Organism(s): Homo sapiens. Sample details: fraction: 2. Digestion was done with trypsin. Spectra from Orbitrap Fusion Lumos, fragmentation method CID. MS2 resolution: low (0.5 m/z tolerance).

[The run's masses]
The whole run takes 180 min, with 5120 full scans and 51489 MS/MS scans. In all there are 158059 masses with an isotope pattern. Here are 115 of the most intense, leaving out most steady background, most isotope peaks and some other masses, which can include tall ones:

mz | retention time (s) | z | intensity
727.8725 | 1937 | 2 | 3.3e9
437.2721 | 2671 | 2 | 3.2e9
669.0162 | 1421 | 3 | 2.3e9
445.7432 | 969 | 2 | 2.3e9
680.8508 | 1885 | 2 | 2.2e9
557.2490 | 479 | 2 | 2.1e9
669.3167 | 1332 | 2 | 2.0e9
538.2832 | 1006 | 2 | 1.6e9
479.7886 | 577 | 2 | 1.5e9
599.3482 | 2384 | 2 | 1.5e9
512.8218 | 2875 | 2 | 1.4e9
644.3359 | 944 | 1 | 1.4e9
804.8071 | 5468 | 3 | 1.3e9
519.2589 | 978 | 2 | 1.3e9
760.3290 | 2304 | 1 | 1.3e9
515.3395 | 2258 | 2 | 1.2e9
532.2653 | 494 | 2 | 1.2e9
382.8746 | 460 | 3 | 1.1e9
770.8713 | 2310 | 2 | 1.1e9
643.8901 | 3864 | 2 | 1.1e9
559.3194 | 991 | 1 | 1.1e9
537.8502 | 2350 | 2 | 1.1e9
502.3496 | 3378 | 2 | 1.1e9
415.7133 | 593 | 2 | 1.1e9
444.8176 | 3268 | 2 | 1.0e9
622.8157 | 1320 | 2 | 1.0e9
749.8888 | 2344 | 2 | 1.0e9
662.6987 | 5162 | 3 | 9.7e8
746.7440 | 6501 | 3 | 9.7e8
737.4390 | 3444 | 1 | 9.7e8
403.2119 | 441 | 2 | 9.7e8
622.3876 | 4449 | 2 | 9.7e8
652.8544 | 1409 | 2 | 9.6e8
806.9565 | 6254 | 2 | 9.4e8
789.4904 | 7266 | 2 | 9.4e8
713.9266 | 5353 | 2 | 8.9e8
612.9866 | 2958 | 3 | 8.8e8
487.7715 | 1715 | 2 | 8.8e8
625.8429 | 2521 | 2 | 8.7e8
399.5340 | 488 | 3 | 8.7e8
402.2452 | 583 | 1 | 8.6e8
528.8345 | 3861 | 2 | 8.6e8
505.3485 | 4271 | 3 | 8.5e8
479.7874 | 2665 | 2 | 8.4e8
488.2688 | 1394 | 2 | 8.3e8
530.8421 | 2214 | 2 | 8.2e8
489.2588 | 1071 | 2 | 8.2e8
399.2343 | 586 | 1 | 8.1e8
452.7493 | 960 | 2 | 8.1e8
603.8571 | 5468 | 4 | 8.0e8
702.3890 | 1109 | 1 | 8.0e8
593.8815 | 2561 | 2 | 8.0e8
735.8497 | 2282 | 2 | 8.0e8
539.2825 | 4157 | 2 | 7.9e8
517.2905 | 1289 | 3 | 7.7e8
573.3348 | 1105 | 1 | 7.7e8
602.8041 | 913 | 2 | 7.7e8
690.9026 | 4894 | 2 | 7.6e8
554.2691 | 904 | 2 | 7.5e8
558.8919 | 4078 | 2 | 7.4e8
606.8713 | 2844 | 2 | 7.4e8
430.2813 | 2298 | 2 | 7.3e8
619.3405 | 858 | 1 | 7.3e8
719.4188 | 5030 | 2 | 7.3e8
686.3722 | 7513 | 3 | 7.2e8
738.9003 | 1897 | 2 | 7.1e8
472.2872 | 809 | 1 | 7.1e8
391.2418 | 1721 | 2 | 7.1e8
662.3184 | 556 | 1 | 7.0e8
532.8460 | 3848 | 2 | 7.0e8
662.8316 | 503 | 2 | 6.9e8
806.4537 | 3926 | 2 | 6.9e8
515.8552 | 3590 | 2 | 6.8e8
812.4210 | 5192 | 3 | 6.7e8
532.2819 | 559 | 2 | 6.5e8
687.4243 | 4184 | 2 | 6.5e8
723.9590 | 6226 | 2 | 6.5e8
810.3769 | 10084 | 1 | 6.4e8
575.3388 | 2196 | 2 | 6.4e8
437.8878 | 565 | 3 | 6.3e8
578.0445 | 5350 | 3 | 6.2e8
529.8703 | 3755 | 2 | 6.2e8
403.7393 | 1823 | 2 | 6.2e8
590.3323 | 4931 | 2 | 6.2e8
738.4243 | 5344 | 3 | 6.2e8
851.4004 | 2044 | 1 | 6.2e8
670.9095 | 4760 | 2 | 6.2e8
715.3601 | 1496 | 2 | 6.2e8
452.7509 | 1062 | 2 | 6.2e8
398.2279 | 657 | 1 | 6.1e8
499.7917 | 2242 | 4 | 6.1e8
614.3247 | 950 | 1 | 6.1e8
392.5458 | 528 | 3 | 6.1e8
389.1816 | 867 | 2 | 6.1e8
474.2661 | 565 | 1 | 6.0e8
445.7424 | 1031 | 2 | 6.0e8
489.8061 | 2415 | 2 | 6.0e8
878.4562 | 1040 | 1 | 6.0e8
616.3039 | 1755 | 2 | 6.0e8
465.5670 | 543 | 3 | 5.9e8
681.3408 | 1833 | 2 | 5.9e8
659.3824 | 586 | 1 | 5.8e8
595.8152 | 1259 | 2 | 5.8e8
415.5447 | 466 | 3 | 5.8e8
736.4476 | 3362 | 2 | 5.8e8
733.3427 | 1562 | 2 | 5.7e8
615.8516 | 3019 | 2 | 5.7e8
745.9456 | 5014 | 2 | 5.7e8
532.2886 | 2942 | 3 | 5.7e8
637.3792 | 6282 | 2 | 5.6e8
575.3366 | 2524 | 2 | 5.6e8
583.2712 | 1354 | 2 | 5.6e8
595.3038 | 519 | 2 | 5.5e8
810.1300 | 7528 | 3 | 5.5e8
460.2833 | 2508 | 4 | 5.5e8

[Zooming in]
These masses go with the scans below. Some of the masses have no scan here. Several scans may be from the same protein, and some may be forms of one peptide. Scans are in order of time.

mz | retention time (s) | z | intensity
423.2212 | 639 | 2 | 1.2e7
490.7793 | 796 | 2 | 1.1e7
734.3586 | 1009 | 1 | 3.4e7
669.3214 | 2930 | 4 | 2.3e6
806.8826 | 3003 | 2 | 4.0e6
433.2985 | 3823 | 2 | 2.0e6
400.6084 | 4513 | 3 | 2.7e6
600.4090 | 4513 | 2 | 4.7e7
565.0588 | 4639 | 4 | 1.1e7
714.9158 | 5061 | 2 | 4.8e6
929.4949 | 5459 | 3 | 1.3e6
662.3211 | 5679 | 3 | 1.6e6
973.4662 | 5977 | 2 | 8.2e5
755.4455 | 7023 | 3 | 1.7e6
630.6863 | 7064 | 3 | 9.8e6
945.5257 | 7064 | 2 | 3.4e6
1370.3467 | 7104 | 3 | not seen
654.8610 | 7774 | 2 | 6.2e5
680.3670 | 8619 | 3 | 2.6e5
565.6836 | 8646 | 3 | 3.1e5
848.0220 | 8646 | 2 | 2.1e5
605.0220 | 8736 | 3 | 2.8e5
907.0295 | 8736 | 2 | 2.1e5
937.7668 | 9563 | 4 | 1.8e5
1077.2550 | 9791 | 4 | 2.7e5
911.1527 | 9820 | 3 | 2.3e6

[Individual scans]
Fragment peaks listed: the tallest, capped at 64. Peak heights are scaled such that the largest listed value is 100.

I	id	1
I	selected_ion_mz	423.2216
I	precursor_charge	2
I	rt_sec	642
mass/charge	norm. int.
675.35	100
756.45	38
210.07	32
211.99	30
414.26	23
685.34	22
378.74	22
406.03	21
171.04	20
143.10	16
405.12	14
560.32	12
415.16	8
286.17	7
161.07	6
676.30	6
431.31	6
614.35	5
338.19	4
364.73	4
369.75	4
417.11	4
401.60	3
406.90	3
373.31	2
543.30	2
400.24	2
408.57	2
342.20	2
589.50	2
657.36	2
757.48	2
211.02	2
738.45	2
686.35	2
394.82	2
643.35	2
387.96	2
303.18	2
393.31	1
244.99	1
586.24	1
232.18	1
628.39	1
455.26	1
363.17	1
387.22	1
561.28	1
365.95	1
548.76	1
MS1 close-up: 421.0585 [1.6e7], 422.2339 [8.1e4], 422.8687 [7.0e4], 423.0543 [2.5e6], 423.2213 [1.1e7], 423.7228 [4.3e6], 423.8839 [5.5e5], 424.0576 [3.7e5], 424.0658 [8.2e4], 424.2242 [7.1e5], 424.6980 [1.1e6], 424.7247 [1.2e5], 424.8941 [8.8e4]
Suggested sequence: no peptide assigned

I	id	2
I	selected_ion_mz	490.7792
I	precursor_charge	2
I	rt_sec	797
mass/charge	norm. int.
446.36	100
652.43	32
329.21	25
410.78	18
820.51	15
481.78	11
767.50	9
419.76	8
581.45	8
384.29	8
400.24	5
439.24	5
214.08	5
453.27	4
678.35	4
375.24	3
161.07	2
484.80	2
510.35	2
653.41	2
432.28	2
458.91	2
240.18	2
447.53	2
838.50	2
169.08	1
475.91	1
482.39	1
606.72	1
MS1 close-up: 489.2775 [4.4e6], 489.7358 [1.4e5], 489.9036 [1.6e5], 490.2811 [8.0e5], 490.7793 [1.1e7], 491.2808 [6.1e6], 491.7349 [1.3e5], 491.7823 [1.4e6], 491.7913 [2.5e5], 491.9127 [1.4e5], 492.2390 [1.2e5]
Suggested sequence: (ac)-AAPVVTAPGR
Assignment confidence: 60%
Source protein: Large ribosomal subunit protein bL9m (MRPL9, Q9BYD2), if the peptide is right
Assigned peaks:
- b7, 652.43
- y3, 329.21
- precursor-H2O 2+, 481.78
- b6, 581.45
- y4, 400.24
- y2-H2O, 214.08
- b7 isotope, 653.41

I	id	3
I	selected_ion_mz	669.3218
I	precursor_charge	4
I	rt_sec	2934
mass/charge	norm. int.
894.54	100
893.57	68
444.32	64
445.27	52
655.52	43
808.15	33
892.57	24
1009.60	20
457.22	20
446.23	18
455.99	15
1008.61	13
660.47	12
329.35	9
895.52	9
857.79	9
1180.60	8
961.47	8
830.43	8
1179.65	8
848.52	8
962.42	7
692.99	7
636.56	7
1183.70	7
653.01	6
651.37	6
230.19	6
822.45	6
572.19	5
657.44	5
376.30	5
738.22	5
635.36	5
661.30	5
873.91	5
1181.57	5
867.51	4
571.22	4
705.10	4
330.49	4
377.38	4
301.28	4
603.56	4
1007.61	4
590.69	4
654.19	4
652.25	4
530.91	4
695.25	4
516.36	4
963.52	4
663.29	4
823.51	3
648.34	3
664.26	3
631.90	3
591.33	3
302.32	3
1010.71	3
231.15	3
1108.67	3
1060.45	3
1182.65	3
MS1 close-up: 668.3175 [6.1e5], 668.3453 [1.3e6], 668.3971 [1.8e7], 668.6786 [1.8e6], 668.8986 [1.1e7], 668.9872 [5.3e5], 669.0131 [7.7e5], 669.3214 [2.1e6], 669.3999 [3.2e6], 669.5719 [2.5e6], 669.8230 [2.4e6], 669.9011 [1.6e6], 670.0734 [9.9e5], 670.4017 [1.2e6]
Suggested sequence: (tmt)-ELDQDMVTEDEDDPGSHK(tmt)R
Assignment confidence: 90%
Source protein: Bromodomain adjacent to zinc finger domain protein 1A (BAZ1A, Q9NRL2)
Assigned peaks:
- y6-NH3, 893.57
- a2, 444.32
- y12 2+, 808.15
- y6-H2O, 892.57
- y6 2+, 455.99
- y7-NH3, 1008.61
- y13 2+, 857.79
- b6, 961.47
- b5, 830.43
- y10 2+, 692.99
- y9 2+, 635.36
- y7-H2O, 1007.61
- b7, 1060.45

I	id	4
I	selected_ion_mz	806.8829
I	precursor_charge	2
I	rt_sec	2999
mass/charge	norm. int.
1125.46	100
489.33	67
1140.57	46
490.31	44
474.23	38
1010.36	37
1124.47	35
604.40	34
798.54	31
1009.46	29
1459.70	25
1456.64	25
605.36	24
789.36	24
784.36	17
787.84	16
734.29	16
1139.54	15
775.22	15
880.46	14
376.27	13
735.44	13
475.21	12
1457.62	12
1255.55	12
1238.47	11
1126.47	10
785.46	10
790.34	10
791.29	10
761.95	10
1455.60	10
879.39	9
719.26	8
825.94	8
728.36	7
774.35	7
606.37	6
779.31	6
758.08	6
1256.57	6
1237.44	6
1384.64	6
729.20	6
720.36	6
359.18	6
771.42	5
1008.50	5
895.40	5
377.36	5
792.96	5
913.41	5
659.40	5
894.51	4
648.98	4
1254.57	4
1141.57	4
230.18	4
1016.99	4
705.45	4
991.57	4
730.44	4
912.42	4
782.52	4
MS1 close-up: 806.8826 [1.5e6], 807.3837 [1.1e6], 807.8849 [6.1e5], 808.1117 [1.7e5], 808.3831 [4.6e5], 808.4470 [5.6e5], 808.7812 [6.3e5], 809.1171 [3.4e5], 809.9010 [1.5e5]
Suggested sequence: (tmt)-EDMEC(cam)DDLK(tmt)
Assignment confidence: 99%
Source protein: Bromodomain adjacent to zinc finger domain protein 1A (BAZ1A, Q9NRL2)
Assigned peaks:
- y2, 489.33
- b2, 474.23
- b7, 1124.47
- y3, 604.40
- b6, 1009.46
- b4, 734.29
- y7, 1139.54
- y1, 376.27
- b2 isotope, 475.21
- y5, 879.39
- b1, 359.18
- y6, 1008.50
- y1 isotope, 377.36
- b5, 894.51
- y8, 1254.57

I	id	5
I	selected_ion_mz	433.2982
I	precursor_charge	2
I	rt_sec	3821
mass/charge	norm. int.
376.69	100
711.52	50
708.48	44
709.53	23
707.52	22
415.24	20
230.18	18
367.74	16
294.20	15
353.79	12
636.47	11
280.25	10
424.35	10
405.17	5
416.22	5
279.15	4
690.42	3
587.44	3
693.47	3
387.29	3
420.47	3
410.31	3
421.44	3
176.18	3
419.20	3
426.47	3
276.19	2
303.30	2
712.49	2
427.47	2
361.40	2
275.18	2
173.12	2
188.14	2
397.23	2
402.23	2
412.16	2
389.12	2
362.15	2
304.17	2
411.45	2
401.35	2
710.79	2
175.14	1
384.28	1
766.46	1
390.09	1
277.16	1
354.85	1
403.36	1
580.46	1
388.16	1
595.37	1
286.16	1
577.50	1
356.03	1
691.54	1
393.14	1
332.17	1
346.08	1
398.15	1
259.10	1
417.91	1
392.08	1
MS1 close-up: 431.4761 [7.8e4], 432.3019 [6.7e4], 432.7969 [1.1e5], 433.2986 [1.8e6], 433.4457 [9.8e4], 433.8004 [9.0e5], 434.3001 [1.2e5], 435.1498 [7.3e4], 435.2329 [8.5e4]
Suggested sequence: no reliable match

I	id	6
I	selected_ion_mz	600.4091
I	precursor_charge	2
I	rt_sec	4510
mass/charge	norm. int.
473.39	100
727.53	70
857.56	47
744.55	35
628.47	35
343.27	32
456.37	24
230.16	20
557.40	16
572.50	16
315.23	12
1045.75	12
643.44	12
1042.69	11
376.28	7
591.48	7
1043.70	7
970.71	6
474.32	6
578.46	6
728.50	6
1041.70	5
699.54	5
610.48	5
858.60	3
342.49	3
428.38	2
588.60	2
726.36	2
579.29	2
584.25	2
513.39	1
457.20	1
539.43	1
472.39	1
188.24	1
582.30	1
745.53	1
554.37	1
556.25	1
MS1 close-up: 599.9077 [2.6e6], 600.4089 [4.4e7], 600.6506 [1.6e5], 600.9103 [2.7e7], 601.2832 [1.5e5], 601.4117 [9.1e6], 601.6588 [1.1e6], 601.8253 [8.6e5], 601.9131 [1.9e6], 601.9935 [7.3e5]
Suggested sequence: (tmt)-IITAVPK(tmt)
Assignment confidence: 99%
Source protein: Host cell factor 1 (HCFC1, P51610)
Assigned peaks:
- y2, 473.39
- b5, 727.53
- y6, 857.56
- y5, 744.55
- b4, 628.47
- b1, 343.27
- b2, 456.37
- b3, 557.40
- y3, 572.50
- a1, 315.23
- y4, 643.44
- y1, 376.28
- precursor-H2O 2+, 591.48
- y2 isotope, 474.32
- b5 isotope, 728.50
- a5, 699.54
- b4-H2O, 610.48
- y6 isotope, 858.60
- a2, 428.38
- b2 isotope, 457.20
- b3-H2O, 539.43
- y5 isotope, 745.53
- y3-H2O, 554.37

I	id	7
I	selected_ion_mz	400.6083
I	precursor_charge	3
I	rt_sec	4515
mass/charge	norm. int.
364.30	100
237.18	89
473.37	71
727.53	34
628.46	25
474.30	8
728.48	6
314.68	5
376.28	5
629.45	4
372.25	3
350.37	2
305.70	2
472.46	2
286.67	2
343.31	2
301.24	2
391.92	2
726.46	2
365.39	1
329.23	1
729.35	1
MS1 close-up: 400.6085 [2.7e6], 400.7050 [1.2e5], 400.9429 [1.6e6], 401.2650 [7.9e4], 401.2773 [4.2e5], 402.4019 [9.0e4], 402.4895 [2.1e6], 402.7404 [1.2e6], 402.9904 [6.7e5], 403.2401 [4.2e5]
Same neutral mass as scan 6, in a different charge state and at about the same time. The peaks in common include that scan's b1, b4, b5, y1 and y2.
Suggested sequence: (tmt)-IITAVPK(tmt)
Assignment confidence: 99%
Source protein: Host cell factor 1 (HCFC1, P51610)
Assigned peaks:
- b5 2+, 364.30
- y2 2+, 237.18
- y2, 473.37
- b5, 727.53
- b4, 628.46
- y2 isotope, 474.30
- b5 isotope, 728.48
- b4 2+, 314.68
- y1, 376.28
- b4 isotope, 629.45
- b4-H2O 2+, 305.70
- y3 2+, 286.67
- b1, 343.31

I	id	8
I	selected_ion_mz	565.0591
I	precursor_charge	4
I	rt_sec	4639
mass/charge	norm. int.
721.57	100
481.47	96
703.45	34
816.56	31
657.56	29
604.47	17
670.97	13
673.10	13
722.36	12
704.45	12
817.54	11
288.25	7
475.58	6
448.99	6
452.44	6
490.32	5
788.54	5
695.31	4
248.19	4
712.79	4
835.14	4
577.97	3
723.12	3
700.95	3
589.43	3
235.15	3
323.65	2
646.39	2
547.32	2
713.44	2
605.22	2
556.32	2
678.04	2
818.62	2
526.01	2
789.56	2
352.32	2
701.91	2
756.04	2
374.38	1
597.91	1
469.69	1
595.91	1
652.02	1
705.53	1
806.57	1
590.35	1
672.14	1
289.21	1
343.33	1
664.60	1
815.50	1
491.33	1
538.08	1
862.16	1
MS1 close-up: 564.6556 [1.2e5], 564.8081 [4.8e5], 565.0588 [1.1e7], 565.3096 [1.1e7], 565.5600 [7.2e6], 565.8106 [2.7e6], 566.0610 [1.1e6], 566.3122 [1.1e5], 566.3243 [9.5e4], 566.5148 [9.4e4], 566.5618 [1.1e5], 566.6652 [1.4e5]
Suggested sequence: unknown

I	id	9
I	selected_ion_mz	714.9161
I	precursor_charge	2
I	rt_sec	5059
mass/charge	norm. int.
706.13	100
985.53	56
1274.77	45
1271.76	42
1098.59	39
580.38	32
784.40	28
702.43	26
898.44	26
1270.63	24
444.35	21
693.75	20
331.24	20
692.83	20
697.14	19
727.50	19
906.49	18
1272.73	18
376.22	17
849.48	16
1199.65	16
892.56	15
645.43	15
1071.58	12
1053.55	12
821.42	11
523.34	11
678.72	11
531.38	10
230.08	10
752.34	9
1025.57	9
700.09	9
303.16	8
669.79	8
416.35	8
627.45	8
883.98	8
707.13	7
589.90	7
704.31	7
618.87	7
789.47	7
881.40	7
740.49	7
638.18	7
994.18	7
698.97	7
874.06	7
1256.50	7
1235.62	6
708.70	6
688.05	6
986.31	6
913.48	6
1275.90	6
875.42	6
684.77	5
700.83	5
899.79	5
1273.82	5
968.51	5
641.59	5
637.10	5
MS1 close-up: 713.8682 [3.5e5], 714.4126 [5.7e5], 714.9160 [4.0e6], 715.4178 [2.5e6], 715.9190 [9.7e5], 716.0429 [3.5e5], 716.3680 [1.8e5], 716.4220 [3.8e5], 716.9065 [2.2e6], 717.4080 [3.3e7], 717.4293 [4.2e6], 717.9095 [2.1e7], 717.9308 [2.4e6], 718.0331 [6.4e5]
Suggested sequence: (tmt)-TISNGFGFK(tmt)
Assignment confidence: 99%
Source protein: RAF proto-oncogene serine/threonine-protein kinase (RAF1, P04049)
Assigned peaks:
- precursor-H2O 2+, 706.13
- y7, 985.53
- y8, 1098.59
- y3, 580.38
- y5, 784.40
- b5, 702.43
- y6, 898.44
- b2, 444.35
- b1, 331.24
- y4, 727.50
- b7, 906.49
- y1, 376.22
- b6, 849.48
- b4, 645.43
- b8, 1053.55
- y2, 523.34
- b3, 531.38
- a8, 1025.57
- a1, 303.16
- a2, 416.35
- b4-H2O, 627.45
- y6-NH3, 881.40
- y7-NH3, 968.51

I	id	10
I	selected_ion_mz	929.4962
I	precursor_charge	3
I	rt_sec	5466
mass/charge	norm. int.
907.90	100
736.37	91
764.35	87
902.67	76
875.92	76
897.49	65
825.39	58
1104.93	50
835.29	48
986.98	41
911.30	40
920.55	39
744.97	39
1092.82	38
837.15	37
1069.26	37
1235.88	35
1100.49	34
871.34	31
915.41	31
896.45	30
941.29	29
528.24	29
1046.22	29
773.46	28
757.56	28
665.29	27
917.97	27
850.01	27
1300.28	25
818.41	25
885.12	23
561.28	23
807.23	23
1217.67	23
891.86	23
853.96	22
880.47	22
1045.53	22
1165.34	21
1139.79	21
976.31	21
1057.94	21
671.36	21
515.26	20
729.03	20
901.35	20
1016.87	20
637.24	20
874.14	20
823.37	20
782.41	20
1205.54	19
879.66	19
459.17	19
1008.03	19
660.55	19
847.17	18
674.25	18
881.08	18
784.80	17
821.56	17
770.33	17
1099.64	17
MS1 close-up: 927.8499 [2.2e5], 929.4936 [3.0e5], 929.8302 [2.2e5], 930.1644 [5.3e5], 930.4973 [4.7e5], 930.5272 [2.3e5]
Suggested sequence: none found

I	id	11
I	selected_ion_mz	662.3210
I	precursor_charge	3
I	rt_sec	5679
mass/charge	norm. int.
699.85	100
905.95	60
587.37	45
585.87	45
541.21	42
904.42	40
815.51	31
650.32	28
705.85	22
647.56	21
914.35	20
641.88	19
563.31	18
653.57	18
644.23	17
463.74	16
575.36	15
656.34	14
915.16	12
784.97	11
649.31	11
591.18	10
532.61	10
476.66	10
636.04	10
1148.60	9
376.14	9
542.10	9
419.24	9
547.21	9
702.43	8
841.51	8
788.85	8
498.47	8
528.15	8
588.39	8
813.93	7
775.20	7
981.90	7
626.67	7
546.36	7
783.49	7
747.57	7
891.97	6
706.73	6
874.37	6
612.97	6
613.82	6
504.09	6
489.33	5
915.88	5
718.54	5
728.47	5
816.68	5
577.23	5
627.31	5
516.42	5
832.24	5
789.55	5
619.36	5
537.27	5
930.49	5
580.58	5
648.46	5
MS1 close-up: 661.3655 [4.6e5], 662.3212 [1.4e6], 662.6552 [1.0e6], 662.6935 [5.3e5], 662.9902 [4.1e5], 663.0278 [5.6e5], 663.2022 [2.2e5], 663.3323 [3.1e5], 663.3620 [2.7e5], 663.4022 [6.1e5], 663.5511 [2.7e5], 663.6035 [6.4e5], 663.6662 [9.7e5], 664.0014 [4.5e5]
Suggested sequence: (tmt)-ESEITDEDIDGILER + a sodium ion in place of a proton (+21.982 Da) (site open)
Assignment confidence: 90%
Source protein: SWI/SNF-related matrix-associated actin-dependent regulator of chromatin subfamily A member 5 (SMARCA5, O60264)
Assigned peaks:
- b10 2+, 699.85
- b14 2+, 905.95
- y5, 587.37
- b8 2+, 585.87
- y9 2+, 541.21
- b6, 904.42
- y7, 815.51
- y12 2+, 705.85
- b3, 575.36
- precursor-H2O 3+, 656.34
- b12 2+, 784.97
- y11 2+, 649.31
- y8 2+, 476.66
- a3, 547.21
- y6, 702.43
- b13 2+, 841.51
- y5 isotope, 588.39
- y14 2+, 813.93
- b11 2+, 728.47
- y7 isotope, 816.68
- b5, 789.55

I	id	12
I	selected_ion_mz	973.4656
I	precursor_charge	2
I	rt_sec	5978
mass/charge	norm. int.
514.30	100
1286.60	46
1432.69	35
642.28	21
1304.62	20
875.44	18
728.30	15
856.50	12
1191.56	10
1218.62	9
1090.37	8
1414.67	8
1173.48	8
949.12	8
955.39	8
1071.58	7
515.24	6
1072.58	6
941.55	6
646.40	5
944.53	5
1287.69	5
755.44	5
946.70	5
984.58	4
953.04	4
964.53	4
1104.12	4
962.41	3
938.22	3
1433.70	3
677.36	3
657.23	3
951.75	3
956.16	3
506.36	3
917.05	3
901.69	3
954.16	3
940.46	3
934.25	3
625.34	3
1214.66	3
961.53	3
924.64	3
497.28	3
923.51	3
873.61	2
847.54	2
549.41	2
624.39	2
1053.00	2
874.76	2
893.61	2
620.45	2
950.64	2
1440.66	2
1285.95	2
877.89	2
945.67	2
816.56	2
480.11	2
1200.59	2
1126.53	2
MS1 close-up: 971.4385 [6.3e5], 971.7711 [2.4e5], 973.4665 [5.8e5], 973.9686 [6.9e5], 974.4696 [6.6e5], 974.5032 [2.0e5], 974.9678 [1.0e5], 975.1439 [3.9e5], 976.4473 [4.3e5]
Suggested sequence: (tmt)-EFC(triox)AFSQTLQPQNR
Assignment confidence: 90%
Source protein: Serine/threonine-protein phosphatase 4 regulatory subunit 3A (PPP4R3A, Q6IN85) (or a close relative)
Assigned peaks:
- y4, 514.30
- b9-H2O, 1286.60
- b10, 1432.69
- y5, 642.28
- b9, 1304.62
- b5, 875.44
- b4, 728.30
- y7, 856.50
- b8, 1191.56
- y10, 1218.62
- b7, 1090.37
- b10-H2O, 1414.67
- b8-H2O, 1173.48
- y9, 1071.58
- y4 isotope, 515.24
- b6-H2O, 944.53
- y6, 755.44
- y8, 984.58
- precursor-H2O 2+, 964.53
- b6, 962.41
- b10 isotope, 1433.70
- b3, 657.23
- b2, 506.36
- y5-NH3, 625.34
- y4-NH3, 497.28
- y5-H2O, 624.39
- y12, 1440.66
- b6-H2O isotope, 945.67
- y10-H2O, 1200.59

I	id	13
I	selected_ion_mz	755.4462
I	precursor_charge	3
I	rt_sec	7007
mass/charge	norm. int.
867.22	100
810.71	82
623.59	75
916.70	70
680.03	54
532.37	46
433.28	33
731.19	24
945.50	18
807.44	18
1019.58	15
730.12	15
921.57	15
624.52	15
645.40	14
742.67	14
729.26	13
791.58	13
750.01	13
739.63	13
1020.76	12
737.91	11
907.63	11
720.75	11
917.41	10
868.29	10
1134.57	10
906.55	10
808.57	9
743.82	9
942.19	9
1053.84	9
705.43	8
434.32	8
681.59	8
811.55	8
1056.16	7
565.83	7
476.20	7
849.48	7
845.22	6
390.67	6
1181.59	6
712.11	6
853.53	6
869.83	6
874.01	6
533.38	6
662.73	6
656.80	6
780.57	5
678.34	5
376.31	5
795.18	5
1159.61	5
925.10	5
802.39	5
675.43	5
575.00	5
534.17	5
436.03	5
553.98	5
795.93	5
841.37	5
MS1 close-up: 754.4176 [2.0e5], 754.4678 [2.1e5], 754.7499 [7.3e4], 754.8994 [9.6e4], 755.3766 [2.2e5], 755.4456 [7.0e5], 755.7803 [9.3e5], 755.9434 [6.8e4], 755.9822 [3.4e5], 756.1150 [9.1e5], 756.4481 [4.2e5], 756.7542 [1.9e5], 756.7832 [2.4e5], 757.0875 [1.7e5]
Suggested sequence: (tmt)-K(tmt)GYPPEDIFNLVGK(tmt)
Assignment confidence: 99%
Source protein: N-acetylneuraminate-9-phosphate synthase (NANS, Q9NR45)
Assigned peaks:
- b11 2+, 867.22
- b10 2+ or y12 2+, 810.71
- b7 2+, 623.59
- b12 2+, 916.70
- b8 2+, 680.03
- y3, 532.37
- y2, 433.28
- b13 2+, 945.50
- b3, 807.44
- y7, 1019.58
- y4, 645.40
- y11 2+, 729.26
- y7 isotope, 1020.76
- b12-H2O 2+, 907.63
- y8, 1134.57
- y6, 906.55
- b3 isotope, 808.57
- y2 isotope, 434.32
- b6 2+, 565.83
- y3 isotope, 533.38
- y1, 376.31

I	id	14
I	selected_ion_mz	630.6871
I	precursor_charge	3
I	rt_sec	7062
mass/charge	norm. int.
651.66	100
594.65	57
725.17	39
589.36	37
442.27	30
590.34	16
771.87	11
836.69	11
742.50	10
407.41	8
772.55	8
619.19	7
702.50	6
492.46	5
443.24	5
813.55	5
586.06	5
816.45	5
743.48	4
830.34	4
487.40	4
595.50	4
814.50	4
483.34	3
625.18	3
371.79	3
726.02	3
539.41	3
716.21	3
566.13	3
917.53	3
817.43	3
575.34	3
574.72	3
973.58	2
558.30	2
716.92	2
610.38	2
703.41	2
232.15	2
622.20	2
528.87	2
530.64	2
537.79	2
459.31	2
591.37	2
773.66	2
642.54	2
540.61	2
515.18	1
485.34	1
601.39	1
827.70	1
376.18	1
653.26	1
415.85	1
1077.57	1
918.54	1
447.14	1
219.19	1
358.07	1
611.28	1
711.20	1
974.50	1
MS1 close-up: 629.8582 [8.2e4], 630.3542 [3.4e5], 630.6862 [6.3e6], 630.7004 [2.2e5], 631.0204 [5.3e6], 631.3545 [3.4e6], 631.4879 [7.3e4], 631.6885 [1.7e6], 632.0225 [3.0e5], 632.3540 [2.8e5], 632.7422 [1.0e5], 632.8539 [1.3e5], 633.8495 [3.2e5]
Suggested sequence: (tmt)-IQSAIAC(cam)TNIFPLGR
Assignment confidence: 99%
Source protein: Bromodomain adjacent to zinc finger domain protein 1A (BAZ1A, Q9NRL2)
Assigned peaks:
- b10 2+, 651.66
- b9 2+, 594.65
- b11 2+, 725.17
- y5, 589.36
- y4, 442.27
- y5 isotope, 590.34
- b5, 742.50
- b6 2+, 407.41
- y6, 702.50
- y4 isotope, 443.24
- b6, 813.55
- y7, 816.45
- b5 isotope, 743.48
- b7 2+, 487.40
- y9 2+, 539.41
- y8, 917.53
- y7 isotope, 817.43
- b7, 973.58
- b3, 558.30
- y6 isotope, 703.41
- y2, 232.15
- b8-H2O 2+, 528.87
- y9, 1077.57
- y8 isotope, 918.54
- b7 isotope, 974.50

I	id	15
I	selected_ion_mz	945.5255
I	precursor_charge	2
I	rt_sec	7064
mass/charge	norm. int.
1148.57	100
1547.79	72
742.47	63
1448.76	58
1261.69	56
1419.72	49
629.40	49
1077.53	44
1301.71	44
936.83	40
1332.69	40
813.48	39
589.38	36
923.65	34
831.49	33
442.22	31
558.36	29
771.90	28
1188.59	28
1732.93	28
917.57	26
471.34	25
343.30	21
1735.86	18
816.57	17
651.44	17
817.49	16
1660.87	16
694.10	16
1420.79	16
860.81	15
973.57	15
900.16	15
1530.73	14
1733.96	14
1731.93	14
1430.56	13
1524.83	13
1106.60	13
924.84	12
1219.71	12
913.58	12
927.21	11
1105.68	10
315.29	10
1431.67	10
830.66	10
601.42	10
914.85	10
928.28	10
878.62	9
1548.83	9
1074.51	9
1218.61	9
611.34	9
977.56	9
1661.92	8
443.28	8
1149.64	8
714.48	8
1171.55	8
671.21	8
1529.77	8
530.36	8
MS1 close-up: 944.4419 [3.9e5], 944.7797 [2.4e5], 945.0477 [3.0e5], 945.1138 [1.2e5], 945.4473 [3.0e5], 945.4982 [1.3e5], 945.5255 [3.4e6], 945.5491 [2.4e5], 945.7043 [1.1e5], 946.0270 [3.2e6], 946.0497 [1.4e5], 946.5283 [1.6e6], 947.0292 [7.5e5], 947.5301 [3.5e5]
The same neutral mass as scan 14, at another charge and at about the same time. Shared peaks include scan 14's b5, b6, b7, y4, y5, y7, y8 and y9.
Suggested sequence: (tmt)-IQSAIAC(cam)TNIFPLGR
Assignment confidence: 99%
Source protein: Bromodomain adjacent to zinc finger domain protein 1A (BAZ1A, Q9NRL2)
Assigned peaks:
- y10, 1148.57
- y14, 1547.79
- b5, 742.47
- b11, 1448.76
- y11, 1261.69
- y13, 1419.72
- b4, 629.40
- y9, 1077.53
- b10, 1301.71
- precursor-H2O 2+, 936.83
- y12, 1332.69
- b6, 813.48
- y5, 589.38
- y4, 442.22
- b3, 558.36
- b9, 1188.59
- y8, 917.57
- b2, 471.34
- b1, 343.30
- y7, 816.57
- y13 isotope, 1420.79
- b7, 973.57
- y14-NH3, 1530.73
- a1, 315.29
- a4, 601.42
- y14 isotope, 1548.83
- b8, 1074.51
- b4-H2O, 611.34
- y10 isotope, 1149.64
- a5, 714.48
- b9-NH3, 1171.55
- y14-H2O, 1529.77
- a3, 530.36

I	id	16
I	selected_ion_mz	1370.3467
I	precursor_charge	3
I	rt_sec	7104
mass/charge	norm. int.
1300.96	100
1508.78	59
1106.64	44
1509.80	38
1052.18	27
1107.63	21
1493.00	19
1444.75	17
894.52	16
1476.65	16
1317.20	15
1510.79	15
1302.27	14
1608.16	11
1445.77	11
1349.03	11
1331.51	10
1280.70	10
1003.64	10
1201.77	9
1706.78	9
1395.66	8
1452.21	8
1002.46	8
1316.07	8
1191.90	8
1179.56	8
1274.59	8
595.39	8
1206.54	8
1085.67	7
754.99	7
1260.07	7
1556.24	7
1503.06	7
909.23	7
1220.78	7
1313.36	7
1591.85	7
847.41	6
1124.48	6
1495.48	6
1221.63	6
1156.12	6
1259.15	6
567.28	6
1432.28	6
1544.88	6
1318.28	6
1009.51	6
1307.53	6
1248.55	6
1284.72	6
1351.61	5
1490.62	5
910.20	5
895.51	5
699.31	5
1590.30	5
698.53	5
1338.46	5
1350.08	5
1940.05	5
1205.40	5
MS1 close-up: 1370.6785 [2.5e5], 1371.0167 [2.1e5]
Suggested sequence: (tmt)-GTNVM(ox)VTHYFLPPDDAVPSDDDLGTVPDYNQLK(tmt) with an M+1 precursor
Assignment confidence: 90%
Source protein: Host cell factor 1 (HCFC1, P51610)
Assigned peaks:
- y22 2+, 1300.96
- b11, 1508.78
- y7, 1106.64
- b11 isotope, 1509.80
- b17 2+, 1052.18
- y7 isotope, 1107.63
- b26-H2O 2+ or b26-NH3 2+, 1493.00
- y5, 894.52
- y11, 1476.65
- b28 2+, 1608.16
- y16 2+, 1003.64
- b20 2+, 1201.77
- y13, 1706.78
- b10, 1395.66
- b25 2+, 1452.21
- b16 2+, 1002.46
- b8, 1085.67
- b11 2+, 754.99
- y12, 1591.85
- b6, 847.41
- b21 2+, 1259.15
- y6, 1009.51
- b9, 1248.55
- y5 isotope, 895.51
- b10 2+, 698.53

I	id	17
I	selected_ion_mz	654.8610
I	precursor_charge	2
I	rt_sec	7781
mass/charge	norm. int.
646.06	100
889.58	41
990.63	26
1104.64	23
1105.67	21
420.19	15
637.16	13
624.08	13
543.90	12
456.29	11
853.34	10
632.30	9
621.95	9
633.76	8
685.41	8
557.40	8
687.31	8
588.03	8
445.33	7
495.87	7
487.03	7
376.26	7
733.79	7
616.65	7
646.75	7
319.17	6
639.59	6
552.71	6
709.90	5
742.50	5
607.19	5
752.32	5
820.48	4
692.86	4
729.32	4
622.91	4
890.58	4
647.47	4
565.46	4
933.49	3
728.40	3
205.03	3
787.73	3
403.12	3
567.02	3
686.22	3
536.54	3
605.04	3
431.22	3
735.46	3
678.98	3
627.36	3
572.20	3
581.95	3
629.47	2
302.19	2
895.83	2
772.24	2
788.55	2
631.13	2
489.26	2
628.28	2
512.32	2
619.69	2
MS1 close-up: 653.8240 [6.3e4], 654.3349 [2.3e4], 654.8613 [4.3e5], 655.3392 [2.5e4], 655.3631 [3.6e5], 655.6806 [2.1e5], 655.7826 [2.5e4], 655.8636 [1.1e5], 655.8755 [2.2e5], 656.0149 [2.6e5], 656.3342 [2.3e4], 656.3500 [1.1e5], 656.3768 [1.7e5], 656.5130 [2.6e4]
Suggested sequence: (tmt)-LLTQGFTNW
Assignment confidence: 99%
Source protein: SWI/SNF-related matrix-associated actin-dependent regulator of chromatin subfamily A member 5 (SMARCA5, O60264) (or a close relative)
Assigned peaks:
- precursor-H2O 2+, 646.06
- b6, 889.58
- b7, 990.63
- b8, 1104.64
- y3, 420.19
- b2, 456.29
- y7, 853.34
- b4, 685.41
- b3, 557.40
- y2, 319.17
- b5, 742.50
- y6, 752.32
- b6 isotope, 890.58
- y1, 205.03
- y3-NH3, 403.12
- b4 isotope, 686.22
- y2-NH3, 302.19

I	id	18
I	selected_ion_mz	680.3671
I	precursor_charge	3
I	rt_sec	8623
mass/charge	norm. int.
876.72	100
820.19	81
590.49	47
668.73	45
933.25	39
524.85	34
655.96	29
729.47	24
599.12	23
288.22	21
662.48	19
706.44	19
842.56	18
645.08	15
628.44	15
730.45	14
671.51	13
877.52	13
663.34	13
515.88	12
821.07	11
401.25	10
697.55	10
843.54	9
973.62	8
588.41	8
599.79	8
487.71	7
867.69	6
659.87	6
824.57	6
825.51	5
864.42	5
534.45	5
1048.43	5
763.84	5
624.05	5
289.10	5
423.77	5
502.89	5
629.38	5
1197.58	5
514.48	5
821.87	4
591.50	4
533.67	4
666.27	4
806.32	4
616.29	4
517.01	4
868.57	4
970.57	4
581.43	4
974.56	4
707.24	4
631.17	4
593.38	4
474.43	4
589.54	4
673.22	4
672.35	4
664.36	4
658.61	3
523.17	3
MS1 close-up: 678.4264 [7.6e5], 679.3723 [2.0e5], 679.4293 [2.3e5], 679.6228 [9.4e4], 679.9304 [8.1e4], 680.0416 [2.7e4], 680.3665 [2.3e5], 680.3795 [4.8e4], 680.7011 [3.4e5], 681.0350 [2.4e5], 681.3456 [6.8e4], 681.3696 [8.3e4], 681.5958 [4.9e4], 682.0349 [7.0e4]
Suggested sequence: (tmt)-FC(cam)PTETTMLTNILLR
Assignment confidence: 90%
Source protein: Lipoyl amidotransferase LIPT1, mitochondrial (LIPT1, Q9Y234)
Assigned peaks:
- b13 2+, 876.72
- b12 2+, 820.19
- b8-H2O 2+, 590.49
- b14 2+, 933.25
- b7-H2O 2+, 524.85
- b9 2+, 655.96
- y6, 729.47
- b8 2+, 599.12
- y2, 288.22
- b10 2+, 706.44
- y7, 842.56
- y5, 628.44
- y6 isotope, 730.45
- y3, 401.25
- b10-H2O 2+, 697.55
- y7 isotope, 843.54
- y8, 973.62
- y10 2+, 588.41
- y7-H2O, 824.57
- b5, 864.42
- y5 isotope, 629.38
- b8, 1197.58
- y4, 514.48
- b3-H2O, 616.29
- y8 isotope, 974.56

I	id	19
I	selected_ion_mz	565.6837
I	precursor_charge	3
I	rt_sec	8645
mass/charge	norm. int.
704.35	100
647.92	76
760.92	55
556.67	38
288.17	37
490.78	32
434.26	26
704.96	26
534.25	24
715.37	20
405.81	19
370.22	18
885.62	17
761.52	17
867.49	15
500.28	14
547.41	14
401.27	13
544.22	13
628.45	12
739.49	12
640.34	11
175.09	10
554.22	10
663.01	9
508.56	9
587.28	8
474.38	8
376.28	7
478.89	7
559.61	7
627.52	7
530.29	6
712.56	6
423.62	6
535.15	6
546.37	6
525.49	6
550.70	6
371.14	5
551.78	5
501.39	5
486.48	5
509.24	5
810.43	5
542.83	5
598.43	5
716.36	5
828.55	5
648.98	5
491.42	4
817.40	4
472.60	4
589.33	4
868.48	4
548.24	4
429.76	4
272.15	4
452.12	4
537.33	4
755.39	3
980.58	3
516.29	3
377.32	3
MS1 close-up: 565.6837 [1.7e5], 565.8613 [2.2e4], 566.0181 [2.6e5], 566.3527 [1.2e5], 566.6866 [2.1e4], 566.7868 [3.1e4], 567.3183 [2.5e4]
Suggested sequence: (tmt)-LPAEVAGLSQVLLR
Assignment confidence: 99%
Source protein: Protein O-mannosyl-transferase 2 (POMT2, Q9UKY4)
Assigned peaks:
- b12 2+, 704.35
- b11 2+, 647.92
- b13 2+, 760.92
- y2, 288.17
- b8 2+, 490.78
- b7 2+ or y8-H2O 2+, 434.26
- b9 2+, 534.25
- y6, 715.37
- y7-H2O 2+ or b6 2+, 405.81
- b5 2+, 370.22
- y8, 885.62
- b7, 867.49
- y4, 500.28
- y3, 401.27
- y5 or y12 2+, 628.45
- b5, 739.49
- b4, 640.34
- y1, 175.09
- y9 2+, 478.89
- y4 isotope, 501.39
- b6, 810.43
- b10 2+, 598.43
- y6 isotope, 716.36
- y7, 828.55
- b10-H2O 2+, 589.33
- b8, 980.58

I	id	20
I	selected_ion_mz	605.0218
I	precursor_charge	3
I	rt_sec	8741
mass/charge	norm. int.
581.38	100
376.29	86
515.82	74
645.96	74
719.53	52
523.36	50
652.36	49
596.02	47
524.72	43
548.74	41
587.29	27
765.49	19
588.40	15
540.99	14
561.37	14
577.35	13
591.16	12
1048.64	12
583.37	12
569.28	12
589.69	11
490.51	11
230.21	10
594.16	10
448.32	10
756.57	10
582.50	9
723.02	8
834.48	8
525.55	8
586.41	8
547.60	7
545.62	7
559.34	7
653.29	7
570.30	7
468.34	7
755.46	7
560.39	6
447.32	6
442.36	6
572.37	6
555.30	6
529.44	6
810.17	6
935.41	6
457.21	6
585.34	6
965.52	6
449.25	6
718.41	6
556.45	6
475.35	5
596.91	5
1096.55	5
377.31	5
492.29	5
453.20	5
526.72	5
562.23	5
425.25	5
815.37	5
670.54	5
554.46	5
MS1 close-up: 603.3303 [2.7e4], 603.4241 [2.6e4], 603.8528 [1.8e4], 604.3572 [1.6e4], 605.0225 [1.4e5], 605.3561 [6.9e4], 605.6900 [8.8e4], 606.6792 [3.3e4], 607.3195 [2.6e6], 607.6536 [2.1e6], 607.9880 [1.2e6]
Suggested sequence: (tmt)-DFTGAITLLEFK(tmt)
Assignment confidence: 99%
Source protein: Intraflagellar transport protein 56 (IFT56, A0AVF1)
Assigned peaks:
- b9 2+, 581.38
- y1, 376.29
- b8-H2O 2+, 515.82
- b10 2+, 645.96
- b11 2+, 719.53
- y2, 523.36
- y3, 652.36
- b8 2+, 524.72
- y4, 765.49
- b8, 1048.64
- y6 2+, 490.51
- b6, 834.48
- y3 isotope, 653.29
- b7 2+, 468.34
- b9-H2O 2+, 572.37
- b7, 935.41
- y1 isotope, 377.31
- b2, 492.29

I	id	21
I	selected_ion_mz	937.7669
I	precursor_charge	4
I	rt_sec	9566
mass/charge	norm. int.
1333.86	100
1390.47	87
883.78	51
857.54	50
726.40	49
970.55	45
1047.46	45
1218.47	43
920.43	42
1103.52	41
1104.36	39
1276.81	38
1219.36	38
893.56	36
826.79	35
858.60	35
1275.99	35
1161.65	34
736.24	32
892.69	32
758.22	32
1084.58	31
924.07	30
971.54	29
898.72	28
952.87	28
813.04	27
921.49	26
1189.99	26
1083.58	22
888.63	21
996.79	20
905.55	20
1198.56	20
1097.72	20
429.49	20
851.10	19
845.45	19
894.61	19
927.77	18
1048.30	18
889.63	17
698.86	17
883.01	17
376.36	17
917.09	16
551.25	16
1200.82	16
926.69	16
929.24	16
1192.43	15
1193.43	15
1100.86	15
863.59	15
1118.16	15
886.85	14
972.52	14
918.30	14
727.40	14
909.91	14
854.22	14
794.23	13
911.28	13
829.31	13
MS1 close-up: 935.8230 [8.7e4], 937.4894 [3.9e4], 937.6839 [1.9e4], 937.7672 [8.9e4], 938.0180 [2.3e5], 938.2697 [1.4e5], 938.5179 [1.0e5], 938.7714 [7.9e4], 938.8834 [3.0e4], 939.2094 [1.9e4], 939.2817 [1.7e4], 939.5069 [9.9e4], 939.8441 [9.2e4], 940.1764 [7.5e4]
Suggested sequence: (tmt)-DGPLNMILDDGGDLTNLIHTK(tmt)YPQLLPGIR
Assignment confidence: 99%
Source protein: Adenosylhomocysteinase (AHCY, P23526)
Assigned peaks:
- b6, 857.54
- b5, 726.40
- b7, 970.55
- y16 2+, 1047.46
- y20 2+, 1218.47
- y17 2+, 1103.52
- y8, 893.56
- y12 2+, 826.79
- b6 isotope, 858.60
- y21 2+, 1275.99
- y18 2+, 1161.65
- y17 3+, 736.24
- y11 2+, 758.22
- b7 isotope, 971.54
- b22 3+, 952.87
- y19 2+, 1189.99
- b8, 1083.58
- y15 2+, 996.79
- b9, 1198.56
- y21 3+, 851.10
- y8 isotope, 894.61
- y13 2+, 883.01
- b5 isotope, 727.40

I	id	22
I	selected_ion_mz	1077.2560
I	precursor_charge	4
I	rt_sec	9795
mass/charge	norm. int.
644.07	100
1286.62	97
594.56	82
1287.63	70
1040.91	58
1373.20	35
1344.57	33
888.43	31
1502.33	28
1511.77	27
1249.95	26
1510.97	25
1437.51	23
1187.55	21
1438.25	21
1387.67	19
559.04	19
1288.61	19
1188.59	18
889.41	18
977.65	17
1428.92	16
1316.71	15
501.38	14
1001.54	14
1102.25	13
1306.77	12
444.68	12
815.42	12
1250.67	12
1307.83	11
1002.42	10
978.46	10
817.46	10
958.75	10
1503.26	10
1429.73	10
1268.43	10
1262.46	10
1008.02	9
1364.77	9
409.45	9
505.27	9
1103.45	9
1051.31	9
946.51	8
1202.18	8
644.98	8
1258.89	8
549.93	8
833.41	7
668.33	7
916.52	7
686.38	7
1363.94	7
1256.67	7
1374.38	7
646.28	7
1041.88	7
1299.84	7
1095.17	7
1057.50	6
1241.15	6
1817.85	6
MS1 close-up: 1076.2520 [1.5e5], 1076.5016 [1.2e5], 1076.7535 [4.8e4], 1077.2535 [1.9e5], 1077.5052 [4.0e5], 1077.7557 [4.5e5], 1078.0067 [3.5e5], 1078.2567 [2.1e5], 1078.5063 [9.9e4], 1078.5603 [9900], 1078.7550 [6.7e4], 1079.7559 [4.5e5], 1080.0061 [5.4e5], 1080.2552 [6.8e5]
Suggested sequence: (tmt)-EGTENGAIDAVPVDENLFTGEDLDELEEELNTLDLEE
Assignment confidence: 90%
Source protein: Zinc finger CCCH domain-containing protein 15 (ZC3H15, Q8WU90)
Assigned peaks:
- b11 2+, 644.07
- b11, 1286.62
- b10 2+ or y10-NH3 2+, 594.56
- b11 isotope, 1287.63
- b7, 888.43
- b10, 1187.55
- b10 isotope, 1188.59
- b7 isotope, 889.41
- b17 2+, 977.65
- b8 2+, 501.38
- b8, 1001.54
- y7-H2O, 815.42
- b8 isotope, 1002.42
- b6, 817.46
- y4, 505.27
- b18 2+, 1051.31
- y8, 946.51
- y7, 833.41
- b4, 646.28
- b23-H2O 2+, 1299.84
- y9-H2O, 1057.50

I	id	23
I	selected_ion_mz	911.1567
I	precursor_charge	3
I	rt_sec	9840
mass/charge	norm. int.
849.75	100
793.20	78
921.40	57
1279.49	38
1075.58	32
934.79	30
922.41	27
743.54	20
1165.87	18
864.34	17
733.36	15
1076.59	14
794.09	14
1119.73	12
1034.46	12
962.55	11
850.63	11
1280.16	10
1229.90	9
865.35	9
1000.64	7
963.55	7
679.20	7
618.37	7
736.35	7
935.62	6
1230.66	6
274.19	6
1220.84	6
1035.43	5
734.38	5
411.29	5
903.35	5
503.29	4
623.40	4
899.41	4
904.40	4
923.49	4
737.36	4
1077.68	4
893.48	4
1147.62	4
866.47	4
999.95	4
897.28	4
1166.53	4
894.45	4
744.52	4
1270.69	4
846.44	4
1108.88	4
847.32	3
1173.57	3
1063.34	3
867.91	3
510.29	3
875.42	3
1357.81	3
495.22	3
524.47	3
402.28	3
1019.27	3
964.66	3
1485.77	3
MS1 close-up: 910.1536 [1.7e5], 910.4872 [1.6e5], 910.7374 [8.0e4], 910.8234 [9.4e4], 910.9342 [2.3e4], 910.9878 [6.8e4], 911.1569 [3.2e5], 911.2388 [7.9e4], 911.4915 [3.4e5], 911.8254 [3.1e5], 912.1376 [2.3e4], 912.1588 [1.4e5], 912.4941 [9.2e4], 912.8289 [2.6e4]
Suggested sequence: (tmt)-TLSNM(ox)GILPALEVILGMDDTQVR
Assignment confidence: 99%
Source protein: Serine/threonine-protein phosphatase 4 regulatory subunit 3A (PPP4R3A, Q6IN85)
Assigned peaks:
- b14 2+, 849.75
- b13 2+, 793.20
- y8, 921.40
- b22 2+, 1279.49
- b8, 1075.58
- b16 2+, 934.79
- y8 isotope, 922.41
- b12 2+, 743.54
- b20 2+, 1165.87
- y7, 864.34
- y6, 733.36
- b8 isotope, 1076.59
- y9, 1034.46
- b7, 962.55
- b21 2+, 1229.90
- y7 isotope, 865.35
- b7 isotope, 963.55
- y5, 618.37
- y2, 274.19
- y9 isotope, 1035.43
- y8-H2O, 903.35
- y4, 503.29
- y10, 1147.62
- y7-H2O, 846.44
- y3, 402.28
- b12, 1485.77

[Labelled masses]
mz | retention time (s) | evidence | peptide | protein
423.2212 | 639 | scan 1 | unlabelled | -
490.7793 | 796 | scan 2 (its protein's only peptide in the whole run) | (ac)-AAPVVTAPGR (uncertain) | MRPL9, if the peptide is right (rests on one peptide)
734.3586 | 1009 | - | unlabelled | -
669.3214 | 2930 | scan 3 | (tmt)-ELDQDMVTEDEDDPGSHK(tmt)R | BAZ1A
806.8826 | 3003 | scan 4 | (tmt)-EDMEC(cam)DDLK(tmt) | BAZ1A
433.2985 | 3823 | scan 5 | unlabelled | -
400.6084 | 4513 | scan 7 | (tmt)-IITAVPK(tmt) | HCFC1
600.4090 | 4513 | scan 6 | (tmt)-IITAVPK(tmt) | HCFC1
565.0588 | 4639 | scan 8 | unlabelled | -
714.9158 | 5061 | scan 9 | (tmt)-TISNGFGFK(tmt) | RAF1
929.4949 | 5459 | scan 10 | unlabelled | -
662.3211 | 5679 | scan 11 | (tmt)-ESEITDEDIDGILER plus a sodium ion in place of a proton (+21.982 Da), site not determined | SMARCA5
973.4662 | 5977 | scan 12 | (tmt)-EFC(triox)AFSQTLQPQNR | PPP4R3A (or a close relative)
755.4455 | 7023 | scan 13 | (tmt)-K(tmt)GYPPEDIFNLVGK(tmt) | NANS
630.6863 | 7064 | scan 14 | (tmt)-IQSAIAC(cam)TNIFPLGR | BAZ1A
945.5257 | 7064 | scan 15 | (tmt)-IQSAIAC(cam)TNIFPLGR | BAZ1A
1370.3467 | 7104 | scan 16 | (tmt)-GTNVM(ox)VTHYFLPPDDAVPSDDDLGTVPDYNQLK(tmt) with an M+1 precursor | HCFC1
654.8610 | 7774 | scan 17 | (tmt)-LLTQGFTNW | SMARCA5 (or a close relative)
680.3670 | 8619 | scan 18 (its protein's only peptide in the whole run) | (tmt)-FC(cam)PTETTMLTNILLR | LIPT1 (rests on one peptide)
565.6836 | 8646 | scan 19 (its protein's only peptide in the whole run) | (tmt)-LPAEVAGLSQVLLR | POMT2 (rests on one peptide)
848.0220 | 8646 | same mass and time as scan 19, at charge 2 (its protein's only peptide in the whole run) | (tmt)-LPAEVAGLSQVLLR | POMT2 (rests on one peptide)
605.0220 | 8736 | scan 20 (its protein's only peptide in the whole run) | (tmt)-DFTGAITLLEFK(tmt) | IFT56 (rests on one peptide)
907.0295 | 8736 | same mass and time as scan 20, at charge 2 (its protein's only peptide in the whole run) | (tmt)-DFTGAITLLEFK(tmt) | IFT56 (rests on one peptide)
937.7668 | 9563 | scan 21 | (tmt)-DGPLNMILDDGGDLTNLIHTK(tmt)YPQLLPGIR | AHCY
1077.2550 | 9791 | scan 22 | (tmt)-EGTENGAIDAVPVDENLFTGEDLDELEEELNTLDLEE | ZC3H15
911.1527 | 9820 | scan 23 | (tmt)-TLSNM(ox)GILPALEVILGMDDTQVR | PPP4R3A

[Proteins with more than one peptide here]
- Scans 3, 4, 14 and 15: 3 peptides of Bromodomain adjacent to zinc finger domain protein 1A (BAZ1A, Q9NRL2). These scans cover residues 400-408, 724-742 and 793-807 of its 1556 residues.
- Scans 6, 7 and 16: 2 peptides of Host cell factor 1 (HCFC1, P51610). These scans cover residues 814-820 and 1820-1852 of its 2035 residues.
- Scans 11 and 17: 2 peptides of SWI/SNF-related matrix-associated actin-dependent regulator of chromatin subfamily A member 5 (SMARCA5, O60264). These scans cover residues 666-680 and 837-845 of its 1052 residues. 1 of the peptides could also come from a close relative.
- Scans 12 and 23: 2 peptides of Serine/threonine-protein phosphatase 4 regulatory subunit 3A (PPP4R3A, Q6IN85). These scans cover residues 337-350 and 356-378 of its 833 residues. 1 of the peptides could also come from a close relative.